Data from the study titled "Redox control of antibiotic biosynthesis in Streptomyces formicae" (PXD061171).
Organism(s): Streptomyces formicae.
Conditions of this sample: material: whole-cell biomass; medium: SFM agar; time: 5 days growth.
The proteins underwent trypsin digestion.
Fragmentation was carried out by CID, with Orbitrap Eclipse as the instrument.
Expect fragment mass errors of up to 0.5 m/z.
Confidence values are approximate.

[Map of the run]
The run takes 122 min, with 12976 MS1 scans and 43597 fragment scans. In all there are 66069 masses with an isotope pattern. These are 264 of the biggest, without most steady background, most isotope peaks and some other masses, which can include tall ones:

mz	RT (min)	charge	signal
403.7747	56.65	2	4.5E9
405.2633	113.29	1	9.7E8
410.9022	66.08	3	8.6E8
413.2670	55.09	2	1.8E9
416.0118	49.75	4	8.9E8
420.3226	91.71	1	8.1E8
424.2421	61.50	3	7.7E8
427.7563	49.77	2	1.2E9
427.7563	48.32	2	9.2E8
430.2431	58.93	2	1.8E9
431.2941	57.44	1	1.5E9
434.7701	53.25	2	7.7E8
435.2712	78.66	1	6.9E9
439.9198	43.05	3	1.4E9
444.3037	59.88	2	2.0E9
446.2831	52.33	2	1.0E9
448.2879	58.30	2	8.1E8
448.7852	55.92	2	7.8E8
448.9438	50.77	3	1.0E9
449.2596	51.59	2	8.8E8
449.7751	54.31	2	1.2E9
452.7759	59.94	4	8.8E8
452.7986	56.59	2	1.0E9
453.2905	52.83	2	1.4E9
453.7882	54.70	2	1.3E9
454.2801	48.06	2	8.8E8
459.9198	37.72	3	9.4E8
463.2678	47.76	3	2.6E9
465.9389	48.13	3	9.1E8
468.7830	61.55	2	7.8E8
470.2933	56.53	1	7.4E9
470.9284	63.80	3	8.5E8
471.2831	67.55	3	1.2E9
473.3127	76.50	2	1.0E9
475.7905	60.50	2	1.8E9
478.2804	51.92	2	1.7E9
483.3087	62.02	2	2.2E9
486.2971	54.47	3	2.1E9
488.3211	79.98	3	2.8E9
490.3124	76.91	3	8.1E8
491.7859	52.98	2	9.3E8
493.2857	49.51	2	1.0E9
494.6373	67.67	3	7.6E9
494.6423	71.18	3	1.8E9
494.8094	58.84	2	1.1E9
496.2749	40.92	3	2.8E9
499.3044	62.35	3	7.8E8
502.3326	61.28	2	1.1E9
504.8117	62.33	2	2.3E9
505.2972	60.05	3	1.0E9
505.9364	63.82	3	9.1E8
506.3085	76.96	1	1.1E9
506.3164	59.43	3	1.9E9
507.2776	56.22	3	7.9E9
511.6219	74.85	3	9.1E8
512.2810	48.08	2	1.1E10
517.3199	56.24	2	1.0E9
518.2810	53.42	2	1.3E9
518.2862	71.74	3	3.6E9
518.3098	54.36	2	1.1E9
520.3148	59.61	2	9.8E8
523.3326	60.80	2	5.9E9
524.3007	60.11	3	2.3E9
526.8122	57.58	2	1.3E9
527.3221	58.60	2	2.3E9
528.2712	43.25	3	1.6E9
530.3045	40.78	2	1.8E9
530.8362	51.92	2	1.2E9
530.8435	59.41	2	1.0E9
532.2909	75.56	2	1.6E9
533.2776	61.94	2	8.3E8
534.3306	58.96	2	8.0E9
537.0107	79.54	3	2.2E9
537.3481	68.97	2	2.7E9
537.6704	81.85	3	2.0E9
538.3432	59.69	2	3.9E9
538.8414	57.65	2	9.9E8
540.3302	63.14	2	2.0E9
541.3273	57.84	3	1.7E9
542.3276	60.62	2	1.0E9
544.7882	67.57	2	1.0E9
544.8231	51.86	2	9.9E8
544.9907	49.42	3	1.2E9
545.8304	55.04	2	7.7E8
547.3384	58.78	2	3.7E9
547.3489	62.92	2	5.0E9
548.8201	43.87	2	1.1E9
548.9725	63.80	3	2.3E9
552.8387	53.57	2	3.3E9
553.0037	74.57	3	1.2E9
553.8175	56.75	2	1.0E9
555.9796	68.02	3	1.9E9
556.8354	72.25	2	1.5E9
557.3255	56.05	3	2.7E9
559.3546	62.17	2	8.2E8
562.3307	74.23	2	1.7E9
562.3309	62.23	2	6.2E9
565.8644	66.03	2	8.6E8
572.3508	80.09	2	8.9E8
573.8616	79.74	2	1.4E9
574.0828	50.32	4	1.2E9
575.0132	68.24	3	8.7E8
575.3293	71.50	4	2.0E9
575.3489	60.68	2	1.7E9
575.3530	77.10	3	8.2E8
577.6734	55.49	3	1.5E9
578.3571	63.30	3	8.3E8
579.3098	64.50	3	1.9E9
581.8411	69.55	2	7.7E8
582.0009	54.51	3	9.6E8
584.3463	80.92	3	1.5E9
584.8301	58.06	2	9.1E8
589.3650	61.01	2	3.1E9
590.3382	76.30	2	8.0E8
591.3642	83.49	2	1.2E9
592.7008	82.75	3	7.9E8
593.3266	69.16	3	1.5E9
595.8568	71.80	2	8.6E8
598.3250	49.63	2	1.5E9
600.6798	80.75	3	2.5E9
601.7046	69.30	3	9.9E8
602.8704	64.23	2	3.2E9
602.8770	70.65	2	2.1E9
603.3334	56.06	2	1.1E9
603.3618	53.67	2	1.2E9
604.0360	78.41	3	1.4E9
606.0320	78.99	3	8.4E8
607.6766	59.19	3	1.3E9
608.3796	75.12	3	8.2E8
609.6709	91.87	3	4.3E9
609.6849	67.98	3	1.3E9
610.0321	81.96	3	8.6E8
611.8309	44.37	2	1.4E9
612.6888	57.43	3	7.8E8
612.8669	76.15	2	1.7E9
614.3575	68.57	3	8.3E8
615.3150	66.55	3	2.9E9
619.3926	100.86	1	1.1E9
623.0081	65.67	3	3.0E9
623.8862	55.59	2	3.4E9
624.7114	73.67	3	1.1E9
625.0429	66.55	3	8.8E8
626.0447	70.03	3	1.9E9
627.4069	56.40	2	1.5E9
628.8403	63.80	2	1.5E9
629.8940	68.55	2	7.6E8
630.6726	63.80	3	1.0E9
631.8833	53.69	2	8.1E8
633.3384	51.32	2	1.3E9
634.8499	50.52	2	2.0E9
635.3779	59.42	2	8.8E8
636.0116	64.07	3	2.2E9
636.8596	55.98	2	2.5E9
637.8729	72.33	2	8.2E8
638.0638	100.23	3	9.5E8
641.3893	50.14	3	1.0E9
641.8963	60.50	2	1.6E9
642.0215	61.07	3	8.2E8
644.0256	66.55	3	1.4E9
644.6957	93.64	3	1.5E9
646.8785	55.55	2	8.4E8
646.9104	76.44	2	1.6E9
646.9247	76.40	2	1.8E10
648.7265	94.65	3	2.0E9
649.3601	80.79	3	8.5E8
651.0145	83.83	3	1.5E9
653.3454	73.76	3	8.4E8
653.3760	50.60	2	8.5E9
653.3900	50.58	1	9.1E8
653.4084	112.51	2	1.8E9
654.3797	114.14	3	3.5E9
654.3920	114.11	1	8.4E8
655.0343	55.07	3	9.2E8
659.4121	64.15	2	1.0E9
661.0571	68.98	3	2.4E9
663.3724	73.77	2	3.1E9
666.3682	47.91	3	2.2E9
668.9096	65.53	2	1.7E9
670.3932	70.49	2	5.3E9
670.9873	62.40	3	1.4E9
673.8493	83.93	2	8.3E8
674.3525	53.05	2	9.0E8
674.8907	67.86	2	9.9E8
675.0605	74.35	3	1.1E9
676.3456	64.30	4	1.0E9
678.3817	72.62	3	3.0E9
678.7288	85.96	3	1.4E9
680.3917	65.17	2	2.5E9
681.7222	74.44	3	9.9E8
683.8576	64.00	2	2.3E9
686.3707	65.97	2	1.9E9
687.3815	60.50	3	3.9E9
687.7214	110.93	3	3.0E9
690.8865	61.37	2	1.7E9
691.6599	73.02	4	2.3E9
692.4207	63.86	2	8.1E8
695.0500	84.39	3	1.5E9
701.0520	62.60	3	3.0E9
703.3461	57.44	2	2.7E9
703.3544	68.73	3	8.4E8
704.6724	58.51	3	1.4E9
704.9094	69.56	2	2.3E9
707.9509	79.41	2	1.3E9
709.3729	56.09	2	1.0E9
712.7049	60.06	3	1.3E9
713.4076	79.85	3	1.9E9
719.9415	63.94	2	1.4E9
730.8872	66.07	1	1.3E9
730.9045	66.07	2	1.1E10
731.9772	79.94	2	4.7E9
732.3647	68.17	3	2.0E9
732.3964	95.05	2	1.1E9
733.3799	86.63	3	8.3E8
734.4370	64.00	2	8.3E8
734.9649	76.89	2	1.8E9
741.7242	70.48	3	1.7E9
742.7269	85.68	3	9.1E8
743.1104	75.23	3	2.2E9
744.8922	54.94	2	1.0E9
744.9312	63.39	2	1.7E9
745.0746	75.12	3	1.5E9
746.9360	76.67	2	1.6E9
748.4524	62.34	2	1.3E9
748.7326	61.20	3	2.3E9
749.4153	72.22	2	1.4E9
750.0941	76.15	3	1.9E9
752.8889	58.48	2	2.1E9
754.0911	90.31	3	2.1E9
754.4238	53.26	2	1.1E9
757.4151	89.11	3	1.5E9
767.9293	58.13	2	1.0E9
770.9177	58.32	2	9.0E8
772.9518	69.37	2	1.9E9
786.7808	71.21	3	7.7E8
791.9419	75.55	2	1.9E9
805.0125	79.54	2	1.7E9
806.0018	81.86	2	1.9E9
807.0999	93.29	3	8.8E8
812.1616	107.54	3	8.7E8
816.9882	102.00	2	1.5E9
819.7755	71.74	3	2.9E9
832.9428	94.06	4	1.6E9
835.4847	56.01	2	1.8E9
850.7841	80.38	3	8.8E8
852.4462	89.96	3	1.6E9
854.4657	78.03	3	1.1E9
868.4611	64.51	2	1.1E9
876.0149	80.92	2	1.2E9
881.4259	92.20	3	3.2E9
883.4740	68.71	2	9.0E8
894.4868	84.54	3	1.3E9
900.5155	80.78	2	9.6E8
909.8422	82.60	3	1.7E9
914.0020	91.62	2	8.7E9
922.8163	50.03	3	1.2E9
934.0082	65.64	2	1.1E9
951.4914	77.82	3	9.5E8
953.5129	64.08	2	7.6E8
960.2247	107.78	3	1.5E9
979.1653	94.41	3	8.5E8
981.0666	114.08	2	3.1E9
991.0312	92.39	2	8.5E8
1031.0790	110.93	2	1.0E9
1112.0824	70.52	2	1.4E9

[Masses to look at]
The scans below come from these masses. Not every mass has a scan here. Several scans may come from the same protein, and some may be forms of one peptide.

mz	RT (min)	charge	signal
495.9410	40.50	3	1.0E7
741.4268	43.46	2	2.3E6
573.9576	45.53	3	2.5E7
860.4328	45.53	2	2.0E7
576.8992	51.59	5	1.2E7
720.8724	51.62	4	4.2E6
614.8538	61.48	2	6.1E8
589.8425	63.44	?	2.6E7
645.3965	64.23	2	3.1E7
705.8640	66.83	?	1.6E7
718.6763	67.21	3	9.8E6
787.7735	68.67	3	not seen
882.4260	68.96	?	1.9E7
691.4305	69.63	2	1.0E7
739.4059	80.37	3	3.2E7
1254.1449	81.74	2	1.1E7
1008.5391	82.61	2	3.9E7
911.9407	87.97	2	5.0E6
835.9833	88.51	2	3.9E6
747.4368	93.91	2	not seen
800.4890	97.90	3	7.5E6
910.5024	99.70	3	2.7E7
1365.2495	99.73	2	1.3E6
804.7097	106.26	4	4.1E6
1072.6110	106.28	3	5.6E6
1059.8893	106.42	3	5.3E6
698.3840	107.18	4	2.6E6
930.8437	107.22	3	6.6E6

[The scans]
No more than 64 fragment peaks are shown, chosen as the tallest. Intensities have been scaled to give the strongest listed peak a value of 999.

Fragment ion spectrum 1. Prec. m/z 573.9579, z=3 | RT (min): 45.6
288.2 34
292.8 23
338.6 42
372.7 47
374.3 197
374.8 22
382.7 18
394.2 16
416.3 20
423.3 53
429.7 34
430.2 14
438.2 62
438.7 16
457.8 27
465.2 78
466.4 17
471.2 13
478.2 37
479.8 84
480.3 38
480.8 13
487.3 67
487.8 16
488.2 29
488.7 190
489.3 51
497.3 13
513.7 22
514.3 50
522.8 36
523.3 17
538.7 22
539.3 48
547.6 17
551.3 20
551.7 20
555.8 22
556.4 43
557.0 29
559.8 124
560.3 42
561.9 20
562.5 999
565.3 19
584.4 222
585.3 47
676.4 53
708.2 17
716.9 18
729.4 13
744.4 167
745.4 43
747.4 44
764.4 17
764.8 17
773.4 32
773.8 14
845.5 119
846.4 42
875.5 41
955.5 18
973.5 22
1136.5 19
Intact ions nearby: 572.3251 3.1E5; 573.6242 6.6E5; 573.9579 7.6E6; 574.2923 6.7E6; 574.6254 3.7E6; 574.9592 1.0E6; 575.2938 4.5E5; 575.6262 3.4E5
Assigned peaks: y2 +LR 288.2; y5 +PAQ 584.4; y5++ 292.8; y6 +C[Carbamidomethyl] 744.4; y6++ 372.7; y7 +T 845.5; y7++ 423.3; y8 +Q 973.5; y9++ +A 522.8; b1 +[TMTpro]-C[Carbamidomethyl] 465.2; b2 +P 562.5; b3 +N 676.4; b4 +A 747.4; b4++ 374.3; b5 +Q 875.5; b6++ +T 488.7; b7 +C[Carbamidomethyl] 1136.5; b11++ 773.4; b6-H2O++ 479.8; b7-H2O++ 559.8; b1 isotope 466.4; y5 isotope 585.3; y6 isotope 745.4; y7 isotope 846.4
Match: [TMTpro]-C[Carbamidomethyl]PNAQTC[Carbamidomethyl]PAQLR
Confidence in the match: 0.99
Other possibilities: nothing close

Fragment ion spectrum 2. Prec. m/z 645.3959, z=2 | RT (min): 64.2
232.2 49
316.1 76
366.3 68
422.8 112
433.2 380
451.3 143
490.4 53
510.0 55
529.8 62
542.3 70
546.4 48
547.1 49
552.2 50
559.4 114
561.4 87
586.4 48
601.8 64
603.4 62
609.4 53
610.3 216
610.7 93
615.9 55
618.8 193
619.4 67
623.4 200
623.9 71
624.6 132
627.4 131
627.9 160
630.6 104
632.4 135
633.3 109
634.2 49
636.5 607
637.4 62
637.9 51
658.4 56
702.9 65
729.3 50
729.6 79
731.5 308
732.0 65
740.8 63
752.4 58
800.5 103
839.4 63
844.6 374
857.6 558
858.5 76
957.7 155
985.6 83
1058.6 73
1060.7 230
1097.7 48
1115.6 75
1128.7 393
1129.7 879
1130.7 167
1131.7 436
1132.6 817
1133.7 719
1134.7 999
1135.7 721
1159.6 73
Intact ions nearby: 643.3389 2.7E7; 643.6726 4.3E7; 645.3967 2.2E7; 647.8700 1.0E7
Assigned peaks: y2 +GR 232.2; y5 +LLT 559.4; y6 +V 658.4; y7 +A 729.6; y8 +A 800.5; y9 +G 857.6; b1 +[TMTpro]-Q 433.2; b2 +G 490.4; b3 +A 561.4; b4 +A 632.4; b5 +V 731.5; b6 +L 844.6; b7 +L 957.7; b8 +T 1058.6; b9 +G 1115.6; y3-NH3 316.1; y5-NH3 542.3; b9-H2O 1097.7; p-H2O++ 636.5; y9 isotope 858.5
Match: [TMTpro]-QGAAVLLTGR
Confidence in the match: 0.99
Other possibilities: nothing close

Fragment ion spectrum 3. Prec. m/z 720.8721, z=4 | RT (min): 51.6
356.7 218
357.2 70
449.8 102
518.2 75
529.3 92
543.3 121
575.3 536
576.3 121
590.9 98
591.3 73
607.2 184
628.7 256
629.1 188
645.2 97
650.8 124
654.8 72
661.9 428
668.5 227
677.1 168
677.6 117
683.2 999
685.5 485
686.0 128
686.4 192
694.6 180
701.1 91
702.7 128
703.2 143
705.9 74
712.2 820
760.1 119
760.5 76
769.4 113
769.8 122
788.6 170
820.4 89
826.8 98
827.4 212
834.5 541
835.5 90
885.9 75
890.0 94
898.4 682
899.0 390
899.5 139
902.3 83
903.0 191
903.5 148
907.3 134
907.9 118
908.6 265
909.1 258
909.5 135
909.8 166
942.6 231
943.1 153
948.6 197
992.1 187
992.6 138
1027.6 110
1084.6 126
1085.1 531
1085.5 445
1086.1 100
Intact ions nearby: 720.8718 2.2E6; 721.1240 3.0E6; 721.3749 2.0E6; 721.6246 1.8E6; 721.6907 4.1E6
Assigned peaks: y5 518.2; y6 +G 575.3; y7 +H 712.2; y7++ 356.7; y8 +D 827.4; y9 +A 898.4; y9++ 449.8; y12++ +ALV 591.3; y19+++ 683.2; b5 834.5; b6 +N 948.6; b7++ +H 543.3; b13++ 885.9; b14++ +L 942.6; b15++ +V 992.1; b15+++ 661.9; b16++ +A 1027.6; b16+++ 685.5; b17++ +D 1085.1; y6 isotope 576.3; b5 isotope 835.5
Match: [TMTpro]-VSVEDNHPYRPTALVADHGQTGGR
Confidence in the match: 0.99
Other possibilities: nothing close

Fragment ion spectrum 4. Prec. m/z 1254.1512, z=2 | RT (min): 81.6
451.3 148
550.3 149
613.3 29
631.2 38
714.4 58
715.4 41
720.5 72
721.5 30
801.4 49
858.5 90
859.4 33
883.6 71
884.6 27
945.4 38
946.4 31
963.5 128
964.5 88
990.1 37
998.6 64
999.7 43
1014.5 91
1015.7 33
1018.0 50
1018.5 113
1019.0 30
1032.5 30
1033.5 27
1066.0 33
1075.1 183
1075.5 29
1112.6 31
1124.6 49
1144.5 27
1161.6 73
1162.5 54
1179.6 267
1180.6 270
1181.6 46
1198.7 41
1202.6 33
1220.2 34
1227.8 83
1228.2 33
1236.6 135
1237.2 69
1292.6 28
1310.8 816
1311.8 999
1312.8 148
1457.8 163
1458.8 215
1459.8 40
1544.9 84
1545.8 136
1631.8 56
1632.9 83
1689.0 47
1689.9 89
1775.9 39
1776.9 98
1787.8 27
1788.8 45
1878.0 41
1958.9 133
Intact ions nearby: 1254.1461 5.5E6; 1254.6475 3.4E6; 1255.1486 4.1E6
Assigned peaks: -
Match: none found

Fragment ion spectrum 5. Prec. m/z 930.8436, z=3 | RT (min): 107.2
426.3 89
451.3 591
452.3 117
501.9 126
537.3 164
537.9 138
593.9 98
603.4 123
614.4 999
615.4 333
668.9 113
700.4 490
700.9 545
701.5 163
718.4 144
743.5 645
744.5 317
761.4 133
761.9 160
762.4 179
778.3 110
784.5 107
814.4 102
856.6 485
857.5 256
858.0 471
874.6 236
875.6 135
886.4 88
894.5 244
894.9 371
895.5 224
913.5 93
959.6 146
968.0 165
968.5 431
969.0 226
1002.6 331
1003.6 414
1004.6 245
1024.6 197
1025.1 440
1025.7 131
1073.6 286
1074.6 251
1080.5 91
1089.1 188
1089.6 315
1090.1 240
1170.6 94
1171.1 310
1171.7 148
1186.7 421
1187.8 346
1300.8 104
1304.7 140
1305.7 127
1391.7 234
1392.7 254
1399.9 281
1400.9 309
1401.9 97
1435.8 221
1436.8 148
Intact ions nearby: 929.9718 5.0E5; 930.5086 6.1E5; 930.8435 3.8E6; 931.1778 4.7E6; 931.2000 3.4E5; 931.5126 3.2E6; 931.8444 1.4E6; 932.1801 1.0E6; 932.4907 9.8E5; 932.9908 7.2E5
Assigned peaks: y1 +K[TMTpro] 451.3; y2 +Y 614.4; y3 +E 743.5; y4 +L 856.6; y5 +F 1003.6; y6 +A 1074.6; y8 +DD 1304.7; y9 +S 1391.7; b3 +[TMTpro]-NAL 603.4; b5 +SA 761.4; b6 +L 874.6; b8 +GA 1002.6; b9 +A 1073.6; b10++ +L 593.9; b11 +N 1300.8; b12 +V 1399.9; b12++ 700.4; b16++ 894.5; b17++ +F 968.5; b18++ +L 1024.6; b19++ +E 1089.6; b20++ +Y 1170.6; y7-H2O 1171.7; b7-H2O 913.5; b10 or y20++ 1186.7; y1 isotope 452.3; y2 isotope 615.4; y3 isotope 744.5; b6 isotope 875.6; y5 isotope 1004.6; y8 isotope 1305.7; y9 isotope 1392.7; b12 isotope 1400.9
Match: [TMTpro]-NALSALGAALNVSDDAFLEYK[TMTpro]
Confidence in the match: 0.99
Other possibilities: nothing close

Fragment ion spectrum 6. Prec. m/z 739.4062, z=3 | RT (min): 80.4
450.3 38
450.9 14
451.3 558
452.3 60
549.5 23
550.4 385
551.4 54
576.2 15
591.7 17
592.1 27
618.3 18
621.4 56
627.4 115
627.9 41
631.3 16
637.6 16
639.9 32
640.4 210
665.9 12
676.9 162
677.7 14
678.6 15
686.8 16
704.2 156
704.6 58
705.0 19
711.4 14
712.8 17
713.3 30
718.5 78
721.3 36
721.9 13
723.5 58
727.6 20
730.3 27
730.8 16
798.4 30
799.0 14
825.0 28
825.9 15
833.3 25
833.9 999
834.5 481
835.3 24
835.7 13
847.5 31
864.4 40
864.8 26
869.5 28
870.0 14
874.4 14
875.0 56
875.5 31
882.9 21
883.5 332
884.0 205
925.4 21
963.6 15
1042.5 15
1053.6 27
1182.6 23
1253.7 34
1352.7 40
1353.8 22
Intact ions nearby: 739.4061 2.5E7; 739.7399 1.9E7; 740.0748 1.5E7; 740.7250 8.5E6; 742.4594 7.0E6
Assigned peaks: y1 +K[TMTpro] 451.3; y2 +V 550.4; y3 +A 621.4; y5 +EN 864.4; b4 723.5; b6 +N[Deamidated]S 925.4; b8 +GA 1053.6; b9 +E 1182.6; b10 +A 1253.7; b10++ 627.4; b11 +V 1352.7; b11++ 676.9; b13++ +EN 798.4; b14++ +A 833.9; b15++ +V 883.5; y4-NH3 718.5; y5-NH3 847.5; b14-H2O++ 825.0; y1 isotope 452.3; y2 isotope 551.4; b11 isotope 1353.8
Match: [TMTpro]-SALFN[Deamidated]SGAEAVENAVK[TMTpro]
Confidence in the match: 0.95
Other possibilities: nothing close

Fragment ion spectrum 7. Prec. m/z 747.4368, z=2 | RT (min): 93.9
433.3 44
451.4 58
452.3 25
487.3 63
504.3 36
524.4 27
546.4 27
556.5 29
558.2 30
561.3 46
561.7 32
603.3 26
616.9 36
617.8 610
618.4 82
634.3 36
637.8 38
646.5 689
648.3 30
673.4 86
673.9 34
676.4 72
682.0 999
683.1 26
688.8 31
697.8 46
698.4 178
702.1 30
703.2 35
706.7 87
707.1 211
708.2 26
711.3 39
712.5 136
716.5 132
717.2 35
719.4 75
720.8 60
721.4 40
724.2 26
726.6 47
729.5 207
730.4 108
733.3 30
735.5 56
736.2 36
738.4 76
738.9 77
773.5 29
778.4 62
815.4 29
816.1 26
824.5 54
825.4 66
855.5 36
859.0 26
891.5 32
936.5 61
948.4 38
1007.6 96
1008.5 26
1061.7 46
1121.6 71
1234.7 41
Assigned peaks: y5 487.3; y6 +A 558.2; y7 +Y 721.4; y8 +G 778.4; y9 +I 891.5; y10 +G 948.4; y11 +L 1061.7; b1 +[TMTpro]-Q 433.3; b2 +L 546.4; b3 +G 603.3; b4 +I 716.5; b5 +G 773.5; b6 +Y 936.5; b7 +A 1007.6; b8 +N 1121.6; b9 +L 1234.7; b4-H2O 698.4; b7 isotope 1008.5
Match: [TMTpro]-QLGIGYANLGAL
Confidence in the match: 0.99
Other possibilities: nothing close

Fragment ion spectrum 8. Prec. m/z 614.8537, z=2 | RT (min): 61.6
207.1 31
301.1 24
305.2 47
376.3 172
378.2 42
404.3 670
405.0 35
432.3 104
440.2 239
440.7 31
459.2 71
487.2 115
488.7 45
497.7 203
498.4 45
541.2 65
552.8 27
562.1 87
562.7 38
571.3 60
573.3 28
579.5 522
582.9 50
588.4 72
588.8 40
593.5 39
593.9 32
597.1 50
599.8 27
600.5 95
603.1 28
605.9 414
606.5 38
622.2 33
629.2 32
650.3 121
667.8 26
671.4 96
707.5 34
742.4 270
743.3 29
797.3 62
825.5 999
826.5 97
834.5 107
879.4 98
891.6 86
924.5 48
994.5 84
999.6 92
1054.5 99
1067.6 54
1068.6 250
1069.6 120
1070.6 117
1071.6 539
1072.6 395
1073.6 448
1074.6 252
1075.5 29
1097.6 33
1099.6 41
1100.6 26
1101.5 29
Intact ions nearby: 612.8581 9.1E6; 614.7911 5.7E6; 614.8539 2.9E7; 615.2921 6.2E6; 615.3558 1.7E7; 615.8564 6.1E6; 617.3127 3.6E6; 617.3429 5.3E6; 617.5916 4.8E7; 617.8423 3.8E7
Assigned peaks: y5 629.2; y7 +PV 825.5; b1 +[TMTpro]-V 404.3; b3 +PV 600.5; b4 +A 671.4; b5 +Y 834.5; b6 +G 891.6; b7 +Y 1054.5; y3-NH3 378.2; y4-NH3 541.2; a1 376.3; p-H2O++ 605.9; y7 isotope 826.5
Match: [TMTpro]-VPVAYGYR
Confidence in the match: 0.98
Other possibilities: nothing close

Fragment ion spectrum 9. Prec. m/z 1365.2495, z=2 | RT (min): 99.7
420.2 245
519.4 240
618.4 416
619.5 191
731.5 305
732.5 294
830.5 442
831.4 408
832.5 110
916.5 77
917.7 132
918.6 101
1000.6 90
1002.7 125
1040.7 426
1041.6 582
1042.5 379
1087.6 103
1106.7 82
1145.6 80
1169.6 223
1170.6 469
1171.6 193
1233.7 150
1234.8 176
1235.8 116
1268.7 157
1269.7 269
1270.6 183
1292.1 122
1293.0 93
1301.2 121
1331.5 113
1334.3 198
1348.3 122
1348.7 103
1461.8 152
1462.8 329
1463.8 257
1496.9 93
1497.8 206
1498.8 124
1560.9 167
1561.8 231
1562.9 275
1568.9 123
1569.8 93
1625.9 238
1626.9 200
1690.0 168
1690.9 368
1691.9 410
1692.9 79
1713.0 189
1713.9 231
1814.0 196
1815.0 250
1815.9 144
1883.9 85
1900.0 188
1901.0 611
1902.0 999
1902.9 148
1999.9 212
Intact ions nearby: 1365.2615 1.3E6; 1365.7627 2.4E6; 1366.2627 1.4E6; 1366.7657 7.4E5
Assigned peaks: y10 1040.7; y11 +E 1169.6; y12 +V 1268.7; y14 +EV 1496.9; y19 1900.0; b1 +[TMTpro]-D 420.2; b2 +V 519.4; b3 +V 618.4; b4 +I 731.5; b6 +VS 917.7; b10 1233.7; b12 +EV 1461.8; b13 +V 1560.9; b14 +E 1690.0; b7-H2O 1000.6; b8-H2O 1087.6; b9-NH3 1145.6; b5 or y8 830.5; b3 isotope 619.5
Match: [TMTpro]-DVVIVSTSGAEVVEPIGELLGADR
Confidence in the match: 0.90
Other possibilities: nothing close

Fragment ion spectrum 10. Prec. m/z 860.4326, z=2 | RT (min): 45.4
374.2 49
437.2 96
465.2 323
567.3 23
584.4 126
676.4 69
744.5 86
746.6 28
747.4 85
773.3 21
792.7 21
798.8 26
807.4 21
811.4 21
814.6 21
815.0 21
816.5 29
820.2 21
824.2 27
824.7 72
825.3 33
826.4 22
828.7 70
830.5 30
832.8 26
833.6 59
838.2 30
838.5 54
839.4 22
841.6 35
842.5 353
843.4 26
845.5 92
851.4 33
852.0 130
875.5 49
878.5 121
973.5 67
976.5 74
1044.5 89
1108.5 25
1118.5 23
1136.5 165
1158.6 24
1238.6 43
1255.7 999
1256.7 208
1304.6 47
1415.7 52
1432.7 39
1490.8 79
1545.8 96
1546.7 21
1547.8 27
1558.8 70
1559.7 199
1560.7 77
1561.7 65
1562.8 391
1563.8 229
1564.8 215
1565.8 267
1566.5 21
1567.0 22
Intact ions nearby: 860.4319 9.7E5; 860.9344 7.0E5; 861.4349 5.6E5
The same neutral mass as scan 1, in a different charge state and at about the same time. Shared peaks include that scan's b3, b4, b5, b7, y5, y6, y7 and y8.
Assigned peaks: y5 584.4; y6 +C[Carbamidomethyl] 744.5; y7 +T 845.5; y8 +Q 973.5; y9 +A 1044.5; y10 +N 1158.6; y11 +P 1255.7; b1 +[TMTpro]-C[Carbamidomethyl] 465.2; b3 +PN 676.4; b4 +A 747.4; b5 +Q 875.5; b6 +T 976.5; b7 +C[Carbamidomethyl] 1136.5; b9 +PA 1304.6; b10 +Q 1432.7; b11 +L 1545.8; y5-NH3 567.3; y11-NH3 1238.6; b7-H2O 1118.5; b10-NH3 1415.7; a1 437.2; p-H2O++ 851.4; y11 isotope 1256.7; b11 isotope 1546.7
Match: [TMTpro]-C[Carbamidomethyl]PNAQTC[Carbamidomethyl]PAQLR
Confidence in the match: 0.99
Other possibilities: nothing close

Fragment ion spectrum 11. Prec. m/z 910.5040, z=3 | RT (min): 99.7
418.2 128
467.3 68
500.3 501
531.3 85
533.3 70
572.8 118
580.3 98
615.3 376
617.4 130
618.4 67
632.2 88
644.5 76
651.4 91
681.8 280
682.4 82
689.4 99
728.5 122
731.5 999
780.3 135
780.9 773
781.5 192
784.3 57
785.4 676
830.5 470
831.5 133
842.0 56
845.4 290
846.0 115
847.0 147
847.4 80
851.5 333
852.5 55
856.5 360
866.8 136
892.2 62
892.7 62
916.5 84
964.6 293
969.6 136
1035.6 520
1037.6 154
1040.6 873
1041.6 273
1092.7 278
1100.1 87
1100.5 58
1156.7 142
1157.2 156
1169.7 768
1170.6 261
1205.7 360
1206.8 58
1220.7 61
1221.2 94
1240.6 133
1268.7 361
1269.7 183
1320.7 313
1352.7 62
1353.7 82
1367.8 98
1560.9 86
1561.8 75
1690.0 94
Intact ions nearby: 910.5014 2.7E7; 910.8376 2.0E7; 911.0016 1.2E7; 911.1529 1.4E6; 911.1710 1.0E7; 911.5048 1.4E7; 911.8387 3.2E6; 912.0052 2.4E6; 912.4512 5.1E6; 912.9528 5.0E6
Same neutral mass as scan 9, in a different charge state and at about the same time. Shared peaks include that scan's b3, b13, b14, y10, y11 and y12.
Assigned peaks: y4 418.2; y5 +L 531.3; y6 +L 644.5; y10 1040.6; y11 +E 1169.7; y12 +V 1268.7; y13 +V 1367.8; y15++ +AE 784.3; y17++ +SG 856.5; b3 +[TMTpro]-DVV 618.4; b10++ 617.4; b13 +EVV 1560.9; b13++ 780.9; b14 +E 1690.0; b14++ 845.4; b19++ 1100.1; b20++ +L 1156.7; b22++ +GA 1220.7; y17-H2O++ 847.4; a10 1205.7; b4 or b12++ 731.5; b5 or y8 830.5; y10 isotope 1041.6; y11 isotope 1170.6; y12 isotope 1269.7; b13 isotope 1561.8
Match: [TMTpro]-DVVIVSTSGAEVVEPIGELLGADR
Confidence in the match: 0.99
Other possibilities: nothing close

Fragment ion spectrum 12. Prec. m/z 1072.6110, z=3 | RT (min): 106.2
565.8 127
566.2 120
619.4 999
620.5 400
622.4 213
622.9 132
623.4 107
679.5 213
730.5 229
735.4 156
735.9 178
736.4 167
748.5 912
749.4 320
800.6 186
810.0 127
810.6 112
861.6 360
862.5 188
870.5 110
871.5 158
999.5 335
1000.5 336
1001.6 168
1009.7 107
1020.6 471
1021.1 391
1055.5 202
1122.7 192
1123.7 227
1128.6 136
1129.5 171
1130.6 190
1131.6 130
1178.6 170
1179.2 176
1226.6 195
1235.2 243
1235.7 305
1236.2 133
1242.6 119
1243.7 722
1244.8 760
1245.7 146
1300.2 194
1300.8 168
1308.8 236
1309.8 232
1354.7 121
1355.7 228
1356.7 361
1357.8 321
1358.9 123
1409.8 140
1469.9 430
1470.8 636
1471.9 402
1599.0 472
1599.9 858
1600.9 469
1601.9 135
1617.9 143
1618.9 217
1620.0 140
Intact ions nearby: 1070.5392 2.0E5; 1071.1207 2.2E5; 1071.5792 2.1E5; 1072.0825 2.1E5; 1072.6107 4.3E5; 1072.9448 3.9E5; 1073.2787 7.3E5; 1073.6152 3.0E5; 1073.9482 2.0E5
Assigned peaks: y3 +PAK[TMTpro] 619.4; y4 +E 748.5; y5 +I 861.6; y8 +GGF 1122.7; y10 +GE 1308.8; y13 +PVL 1617.9; b9 1130.6; b10 +I 1243.7; b11 +I 1356.7; b12 +I 1469.9; b13 +E 1599.0; y4-H2O 730.5; b6-H2O 871.5; y3 isotope 620.5; y4 isotope 749.4; y5 isotope 862.5; b9 isotope 1131.6; y10 isotope 1309.8; b11 isotope 1357.8
Match: [TMTpro]-QVGADNVAAIIIEPVLGEGGFIEPAK[TMTpro]
Confidence in the match: 0.90
Other possibilities: nothing close

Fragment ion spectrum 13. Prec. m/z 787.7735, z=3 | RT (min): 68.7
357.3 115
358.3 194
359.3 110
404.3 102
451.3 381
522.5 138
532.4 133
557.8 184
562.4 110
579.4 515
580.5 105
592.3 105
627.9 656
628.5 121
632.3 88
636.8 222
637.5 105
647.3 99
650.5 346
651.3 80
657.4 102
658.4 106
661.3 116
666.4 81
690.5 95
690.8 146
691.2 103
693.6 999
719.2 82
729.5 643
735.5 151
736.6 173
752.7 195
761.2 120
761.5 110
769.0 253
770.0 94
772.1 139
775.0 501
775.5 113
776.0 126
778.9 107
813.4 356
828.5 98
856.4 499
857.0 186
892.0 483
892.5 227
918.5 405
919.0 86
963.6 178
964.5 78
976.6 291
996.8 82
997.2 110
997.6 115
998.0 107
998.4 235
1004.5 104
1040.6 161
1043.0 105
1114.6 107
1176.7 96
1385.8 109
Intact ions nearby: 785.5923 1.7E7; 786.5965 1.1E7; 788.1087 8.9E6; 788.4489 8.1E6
Assigned peaks: y1 +K[TMTpro] 451.3; y2 +Q 579.4; y3 +A 650.5; y4 +Y 813.4; y5 +Y 976.6; b1 +[TMTpro]-V 404.3; b2 +Q 532.4; b8 1114.6; b8++ 557.8; b10++ +SA 636.8; b11 +I 1385.8; b11++ 693.6; b12++ +Y 775.0; b13++ +Y 856.4; b14++ +A 892.0; y2-NH3 562.4; b9-H2O++ 592.3; b10-H2O++ 627.9; y2 isotope 580.5; y3 isotope 651.3
Match: [TMTpro]-VQPSQQAASAIYYAQK[TMTpro]
Confidence in the match: 0.99
Other possibilities: nothing close

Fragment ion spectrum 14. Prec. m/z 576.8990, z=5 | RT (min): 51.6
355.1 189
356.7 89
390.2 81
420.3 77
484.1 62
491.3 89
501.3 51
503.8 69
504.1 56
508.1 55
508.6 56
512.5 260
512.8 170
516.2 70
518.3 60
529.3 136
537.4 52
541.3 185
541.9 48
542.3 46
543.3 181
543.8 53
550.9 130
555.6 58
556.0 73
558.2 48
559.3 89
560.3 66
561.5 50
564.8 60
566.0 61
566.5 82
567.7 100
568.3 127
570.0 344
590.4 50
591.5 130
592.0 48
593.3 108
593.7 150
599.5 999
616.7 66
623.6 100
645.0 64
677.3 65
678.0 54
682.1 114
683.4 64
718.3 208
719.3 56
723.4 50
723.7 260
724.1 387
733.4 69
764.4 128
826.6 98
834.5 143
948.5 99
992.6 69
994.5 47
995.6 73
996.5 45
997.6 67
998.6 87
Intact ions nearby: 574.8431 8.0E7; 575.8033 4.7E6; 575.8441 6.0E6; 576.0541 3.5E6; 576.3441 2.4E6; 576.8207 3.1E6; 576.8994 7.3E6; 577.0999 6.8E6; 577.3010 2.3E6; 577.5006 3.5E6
Same neutral mass as scan 3, at another charge and at about the same time. Shared peaks include that scan's b5, b6, b7++, y5, y7++ and y12++.
Assigned peaks: y4 390.2; y5 +Q 518.3; y7++ +HG 356.7; y10 +VAD 997.6; y12++ +AL 591.5; y15+++ +RPT 512.8; y17+++ +PY 599.5; y23+++ 826.6; b2 +[TMTpro]-VS 491.3; b3 +V 590.4; b5 +ED 834.5; b6 +N 948.5; b7++ +H 543.3; b17+++ 724.1; y5-NH3 501.3
Match: [TMTpro]-VSVEDNHPYRPTALVADHGQTGGR
Confidence in the match: 0.99
Other possibilities: nothing close

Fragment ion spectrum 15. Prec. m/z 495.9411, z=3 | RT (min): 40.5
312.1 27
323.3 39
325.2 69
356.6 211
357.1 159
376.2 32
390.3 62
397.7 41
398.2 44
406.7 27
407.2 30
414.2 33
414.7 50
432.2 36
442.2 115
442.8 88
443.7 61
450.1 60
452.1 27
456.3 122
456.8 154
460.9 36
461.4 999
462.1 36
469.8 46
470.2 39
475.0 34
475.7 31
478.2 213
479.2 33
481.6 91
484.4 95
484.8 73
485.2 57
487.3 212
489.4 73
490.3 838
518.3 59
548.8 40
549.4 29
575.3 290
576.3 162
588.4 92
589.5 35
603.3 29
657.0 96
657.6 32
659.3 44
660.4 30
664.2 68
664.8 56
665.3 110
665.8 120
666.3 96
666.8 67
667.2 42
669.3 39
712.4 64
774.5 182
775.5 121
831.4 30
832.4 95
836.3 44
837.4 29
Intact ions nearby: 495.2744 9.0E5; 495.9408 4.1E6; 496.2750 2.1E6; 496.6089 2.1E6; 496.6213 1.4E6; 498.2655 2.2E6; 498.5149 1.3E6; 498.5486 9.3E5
Relative to scan 14, the neutral mass is about 1394.66 Da lighter. Recurring here: scan 14's y4, y5 and y7++.
Assigned peaks: y4 390.3; y5 +Q 518.3; y6 +G 575.3; y7 +H 712.4; y7++ 356.6; b1 +[TMTpro]-A 376.2; b2 +L 489.4; b3 +V 588.4; b4 +A 659.3; b5 +D 774.5; b6++ +H 456.3; a2 461.4; p-H2O+++ 490.3; b3 isotope 589.5
Match: [TMTpro]-ALVADHGQTGGR
Confidence in the match: 0.99
Other possibilities: nothing close

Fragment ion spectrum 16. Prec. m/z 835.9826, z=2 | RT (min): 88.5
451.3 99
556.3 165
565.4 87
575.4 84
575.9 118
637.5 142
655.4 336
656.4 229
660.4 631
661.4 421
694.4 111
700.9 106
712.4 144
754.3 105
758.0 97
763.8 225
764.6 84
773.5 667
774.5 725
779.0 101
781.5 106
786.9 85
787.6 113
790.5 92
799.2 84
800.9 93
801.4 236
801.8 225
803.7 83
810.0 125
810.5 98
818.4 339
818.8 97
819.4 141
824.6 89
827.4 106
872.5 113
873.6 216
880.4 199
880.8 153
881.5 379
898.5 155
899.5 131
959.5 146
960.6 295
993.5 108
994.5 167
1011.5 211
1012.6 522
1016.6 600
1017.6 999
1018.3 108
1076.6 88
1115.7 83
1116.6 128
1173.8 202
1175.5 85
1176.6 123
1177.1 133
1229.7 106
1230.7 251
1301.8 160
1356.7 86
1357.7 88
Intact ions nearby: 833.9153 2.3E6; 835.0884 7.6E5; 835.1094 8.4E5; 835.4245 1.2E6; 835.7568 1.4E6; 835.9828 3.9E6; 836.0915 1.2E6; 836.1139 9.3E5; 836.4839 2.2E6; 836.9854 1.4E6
Assigned peaks: y6 660.4; y7 +L 773.5; y8 +V 872.5; y9 +S 959.5; y10 +G 1016.6; y11 +V 1115.7; y13 +GG 1229.7; b7 556.3; b8 +V 655.4; b9 +G 712.4; b11 +SV 898.5; b12 +L 1011.5; b8-H2O 637.5; b9-H2O 694.4; b10-H2O 781.5; b11-H2O 880.4; b12-H2O 993.5
Match: TAVVAGGVGSVLPVFAAR
Confidence in the match: 0.90
Other possibilities: nothing close

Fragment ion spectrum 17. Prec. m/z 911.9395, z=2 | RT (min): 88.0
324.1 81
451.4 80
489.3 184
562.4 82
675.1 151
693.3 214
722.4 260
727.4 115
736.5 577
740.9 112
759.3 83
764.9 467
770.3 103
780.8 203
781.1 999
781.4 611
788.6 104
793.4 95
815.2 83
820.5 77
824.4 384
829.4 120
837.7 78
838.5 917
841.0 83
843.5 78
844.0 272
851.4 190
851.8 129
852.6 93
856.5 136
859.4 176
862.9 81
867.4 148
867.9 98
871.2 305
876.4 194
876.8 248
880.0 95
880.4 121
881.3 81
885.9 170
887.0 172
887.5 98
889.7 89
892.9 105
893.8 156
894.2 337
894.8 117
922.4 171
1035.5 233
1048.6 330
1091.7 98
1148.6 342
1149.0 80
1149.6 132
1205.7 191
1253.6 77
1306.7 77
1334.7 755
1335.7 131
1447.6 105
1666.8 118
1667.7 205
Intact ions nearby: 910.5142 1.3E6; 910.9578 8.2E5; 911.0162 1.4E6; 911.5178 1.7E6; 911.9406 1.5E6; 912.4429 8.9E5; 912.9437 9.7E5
Assigned peaks: -
Match: unknown

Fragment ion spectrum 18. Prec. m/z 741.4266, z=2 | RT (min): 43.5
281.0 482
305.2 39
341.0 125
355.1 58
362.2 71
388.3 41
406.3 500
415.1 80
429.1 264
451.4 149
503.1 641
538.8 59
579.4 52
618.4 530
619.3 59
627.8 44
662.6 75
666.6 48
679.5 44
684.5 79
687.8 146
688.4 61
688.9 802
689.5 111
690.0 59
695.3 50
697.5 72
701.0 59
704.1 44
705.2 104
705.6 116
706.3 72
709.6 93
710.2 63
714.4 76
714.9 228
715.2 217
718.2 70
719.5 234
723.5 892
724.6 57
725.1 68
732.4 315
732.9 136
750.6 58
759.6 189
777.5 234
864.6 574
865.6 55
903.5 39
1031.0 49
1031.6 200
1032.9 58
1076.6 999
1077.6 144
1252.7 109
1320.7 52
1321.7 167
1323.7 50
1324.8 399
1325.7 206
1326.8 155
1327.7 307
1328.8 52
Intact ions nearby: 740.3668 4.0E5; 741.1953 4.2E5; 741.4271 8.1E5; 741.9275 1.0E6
Assigned peaks: y1 +K[TMTpro] 451.4; y2 +Q 579.4; y4 +PT 777.5; y5 +S 864.6; y7 +PD 1076.6; y7++ 538.8; b1 +[TMTpro]-T 406.3; b3 +PD 618.4; b6 +SPT 903.5; b7 +Q 1031.6; y4-H2O 759.6; b4-NH3 688.4; p-H2O++ 732.4; b3 isotope 619.3; y5 isotope 865.6; y7 isotope 1077.6
Match: [TMTpro]-TPDSPTQK[TMTpro]
Confidence in the match: 0.99
Other possibilities: nothing close

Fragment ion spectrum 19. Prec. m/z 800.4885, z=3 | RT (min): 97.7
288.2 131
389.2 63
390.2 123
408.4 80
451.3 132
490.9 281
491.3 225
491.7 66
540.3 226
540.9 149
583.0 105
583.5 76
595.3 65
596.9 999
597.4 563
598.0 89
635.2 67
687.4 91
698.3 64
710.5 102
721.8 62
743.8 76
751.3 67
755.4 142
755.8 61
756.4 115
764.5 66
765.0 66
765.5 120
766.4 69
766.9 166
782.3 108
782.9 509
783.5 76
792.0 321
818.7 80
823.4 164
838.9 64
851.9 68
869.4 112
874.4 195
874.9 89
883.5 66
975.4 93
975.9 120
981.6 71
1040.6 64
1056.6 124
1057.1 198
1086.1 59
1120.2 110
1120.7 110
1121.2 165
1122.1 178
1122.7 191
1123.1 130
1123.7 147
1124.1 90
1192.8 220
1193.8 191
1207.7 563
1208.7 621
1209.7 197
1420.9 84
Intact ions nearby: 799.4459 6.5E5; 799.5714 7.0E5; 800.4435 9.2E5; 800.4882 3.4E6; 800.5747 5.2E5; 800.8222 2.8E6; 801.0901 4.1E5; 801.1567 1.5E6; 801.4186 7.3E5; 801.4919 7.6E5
Assigned peaks: y2 +LR 288.2; y6 698.3; y7 +G 755.4; y9 +IL 981.6; y11 +PE 1207.7; b4++ 490.9; b5++ +V 540.3; b6 +I 1192.8; b6++ 596.9; b9++ +PEI 766.9; b15++ 1057.1; y5-H2O 583.5; b6 isotope 1193.8
Match: [TMTpro]-K[TMTpro]AGDVIPEILGPVVDLR
Confidence in the match: 0.99
Other possibilities: nothing close

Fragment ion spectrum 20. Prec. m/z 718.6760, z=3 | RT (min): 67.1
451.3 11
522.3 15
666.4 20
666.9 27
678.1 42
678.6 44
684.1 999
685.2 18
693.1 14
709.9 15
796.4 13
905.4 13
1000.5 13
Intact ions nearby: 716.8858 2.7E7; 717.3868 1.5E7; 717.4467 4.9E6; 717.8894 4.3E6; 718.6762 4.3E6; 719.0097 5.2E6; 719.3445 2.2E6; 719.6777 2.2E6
Assigned peaks: -
Match: unassigned

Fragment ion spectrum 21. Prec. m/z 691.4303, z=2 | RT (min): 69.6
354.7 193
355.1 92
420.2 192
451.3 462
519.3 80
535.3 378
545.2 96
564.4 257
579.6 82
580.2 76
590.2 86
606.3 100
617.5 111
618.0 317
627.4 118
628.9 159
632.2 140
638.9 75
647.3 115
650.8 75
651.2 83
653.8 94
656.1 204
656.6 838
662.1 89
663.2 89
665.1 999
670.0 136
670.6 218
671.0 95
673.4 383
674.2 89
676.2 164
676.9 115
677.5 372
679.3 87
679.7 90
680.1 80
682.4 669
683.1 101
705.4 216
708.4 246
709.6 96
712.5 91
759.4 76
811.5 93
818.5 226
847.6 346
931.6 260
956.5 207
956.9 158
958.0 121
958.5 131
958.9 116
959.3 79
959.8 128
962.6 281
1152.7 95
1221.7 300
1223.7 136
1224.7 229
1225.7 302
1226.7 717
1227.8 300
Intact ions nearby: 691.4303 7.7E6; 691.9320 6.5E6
Assigned peaks: y1 +K[TMTpro] 451.3; y2 +L 564.4; y3 +L 677.5; y5 +AV 847.6; y6 +D 962.6; b1 +[TMTpro]-D 420.2; b2 +D 535.3; b3 +A 606.3; b4 +V 705.4; b5 +L 818.5; b6 +L 931.6; p-H2O++ 682.4
Match: [TMTpro]-DDAVLLK[TMTpro]
Confidence in the match: 0.99
Other possibilities: nothing close

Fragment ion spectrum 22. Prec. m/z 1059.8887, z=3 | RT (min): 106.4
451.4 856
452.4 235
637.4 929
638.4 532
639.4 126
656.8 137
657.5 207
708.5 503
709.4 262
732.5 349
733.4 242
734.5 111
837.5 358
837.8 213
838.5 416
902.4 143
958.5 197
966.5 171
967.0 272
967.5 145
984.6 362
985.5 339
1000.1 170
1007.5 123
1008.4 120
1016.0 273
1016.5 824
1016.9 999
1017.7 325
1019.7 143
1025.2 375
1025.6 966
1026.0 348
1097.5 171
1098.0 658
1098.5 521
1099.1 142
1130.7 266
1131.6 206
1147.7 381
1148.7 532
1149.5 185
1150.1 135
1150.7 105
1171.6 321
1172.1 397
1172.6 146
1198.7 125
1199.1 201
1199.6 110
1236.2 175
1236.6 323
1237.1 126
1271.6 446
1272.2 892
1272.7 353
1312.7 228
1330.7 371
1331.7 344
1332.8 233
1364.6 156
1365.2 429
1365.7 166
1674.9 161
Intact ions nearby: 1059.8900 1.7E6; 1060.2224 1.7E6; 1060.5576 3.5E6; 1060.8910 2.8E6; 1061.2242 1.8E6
Assigned peaks: y1 +K[TMTpro] 451.4; y2 +W 637.4; y3 +A 708.5; y4 +E 837.5; y5 +F 984.6; y6 +Y 1147.7; b4 732.5; b6 +PE 958.5; b8 +TA 1130.7; b10 +TV 1330.7; b13++ +EDV 837.8; b14++ +E 902.4; b15++ +E 966.5; b16++ +V 1016.5; b17++ +Y 1098.0; b18++ +F 1171.6; b20++ +EA 1271.6; b21++ +W 1364.6; b10-H2O 1312.7; y1 isotope 452.4; y3 isotope 709.4; b8 isotope 1131.6; b10 isotope 1331.7
Match: [TMTpro]-TVNLPETATVEDVEEVYFEAWK[TMTpro]
Confidence in the match: 0.90
Other possibilities: nothing close

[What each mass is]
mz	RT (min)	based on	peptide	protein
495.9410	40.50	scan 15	[TMTpro]-ALVADHGQTGGR	Histidine kinase/HSP90-like ATPase domain-containing protein (A0A291QKP2)
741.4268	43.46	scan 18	[TMTpro]-TPDSPTQK[TMTpro]	ligA
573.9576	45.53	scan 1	[TMTpro]-C[Carbamidomethyl]PNAQTC[Carbamidomethyl]PAQLR	ligA
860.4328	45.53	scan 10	[TMTpro]-C[Carbamidomethyl]PNAQTC[Carbamidomethyl]PAQLR	ligA
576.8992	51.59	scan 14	[TMTpro]-VSVEDNHPYRPTALVADHGQTGGR	Histidine kinase/HSP90-like ATPase domain-containing protein (A0A291QKP2)
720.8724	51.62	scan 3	[TMTpro]-VSVEDNHPYRPTALVADHGQTGGR	Histidine kinase/HSP90-like ATPase domain-containing protein (A0A291QKP2)
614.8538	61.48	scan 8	[TMTpro]-VPVAYGYR	4-aminobutyrate aminotransferase (A0A291QGL1)
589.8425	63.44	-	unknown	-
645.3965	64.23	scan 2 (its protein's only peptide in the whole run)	[TMTpro]-QGAAVLLTGR	3-oxoacyl-[acyl-carrier protein] reductase (A0A291QMF9) (rests on one peptide)
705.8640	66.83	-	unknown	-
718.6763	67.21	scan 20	unknown	-
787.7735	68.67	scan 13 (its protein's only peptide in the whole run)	[TMTpro]-VQPSQQAASAIYYAQK[TMTpro]	Putative secreted transglycosylase (A0A291QB95) (rests on one peptide)
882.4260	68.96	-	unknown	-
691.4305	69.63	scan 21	[TMTpro]-DDAVLLK[TMTpro]	Putative membrane protein (A0A291Q6F1)
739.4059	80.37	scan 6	[TMTpro]-SALFN[Deamidated]SGAEAVENAVK[TMTpro]	4-aminobutyrate aminotransferase (A0A291QGL1)
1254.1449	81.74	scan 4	unknown	-
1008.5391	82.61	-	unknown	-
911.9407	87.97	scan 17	unknown	-
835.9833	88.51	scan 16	TAVVAGGVGSVLPVFAAR	4-aminobutyrate aminotransferase (A0A291QGL1)
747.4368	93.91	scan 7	[TMTpro]-QLGIGYANLGAL	Vitamin B12-dependent ribonucleotide reductase (A0A291QGW1)
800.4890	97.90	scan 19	[TMTpro]-K[TMTpro]AGDVIPEILGPVVDLR	ligA
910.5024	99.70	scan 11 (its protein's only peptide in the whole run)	[TMTpro]-DVVIVSTSGAEVVEPIGELLGADR	HAD-IB family hydrolase (A0ABY3WFM2) (rests on one peptide)
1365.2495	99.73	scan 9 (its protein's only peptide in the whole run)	[TMTpro]-DVVIVSTSGAEVVEPIGELLGADR	HAD-IB family hydrolase (A0ABY3WFM2) (rests on one peptide)
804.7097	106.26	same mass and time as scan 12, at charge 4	[TMTpro]-QVGADNVAAIIIEPVLGEGGFIEPAK[TMTpro]	4-aminobutyrate aminotransferase (A0A291QGL1)
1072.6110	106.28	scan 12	[TMTpro]-QVGADNVAAIIIEPVLGEGGFIEPAK[TMTpro]	4-aminobutyrate aminotransferase (A0A291QGL1)
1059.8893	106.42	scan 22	[TMTpro]-TVNLPETATVEDVEEVYFEAWK[TMTpro]	Vitamin B12-dependent ribonucleotide reductase (A0A291QGW1)
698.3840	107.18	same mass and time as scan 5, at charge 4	[TMTpro]-NALSALGAALNVSDDAFLEYK[TMTpro]	Putative membrane protein (A0A291Q6F1)
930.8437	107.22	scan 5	[TMTpro]-NALSALGAALNVSDDAFLEYK[TMTpro]	Putative membrane protein (A0A291Q6F1)

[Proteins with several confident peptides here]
- Scans 1, 10, 18 and 19: 3 peptides of DNA ligase (ligA, A0A291QFV7). These scans cover residues 63-70, 386-402 and 434-445 of its 727 residues.
- Scans 3, 14 and 15: 2 peptides of Histidine kinase/HSP90-like ATPase domain-containing protein (KY5_7120, A0A291QKP2). These scans cover residues 96-119 of its 174 residues.
- Scans 5 and 21: 2 peptides of Putative membrane protein (KY5_2045, A0A291Q6F1). These scans cover residues 148-168 and 187-193 of its 272 residues.
- Scans 6, 8, 12 and 16: 4 peptides of 4-aminobutyrate aminotransferase (KY5_5831c, A0A291QGL1). These scans cover residues 27-44, 120-135, 184-191 and 214-239 of its 444 residues.
- Scans 7 and 22: 2 peptides of Vitamin B12-dependent ribonucleotide reductase (KY5_5933, A0A291QGW1). These scans cover residues 437-448 and 667-688 of its 963 residues.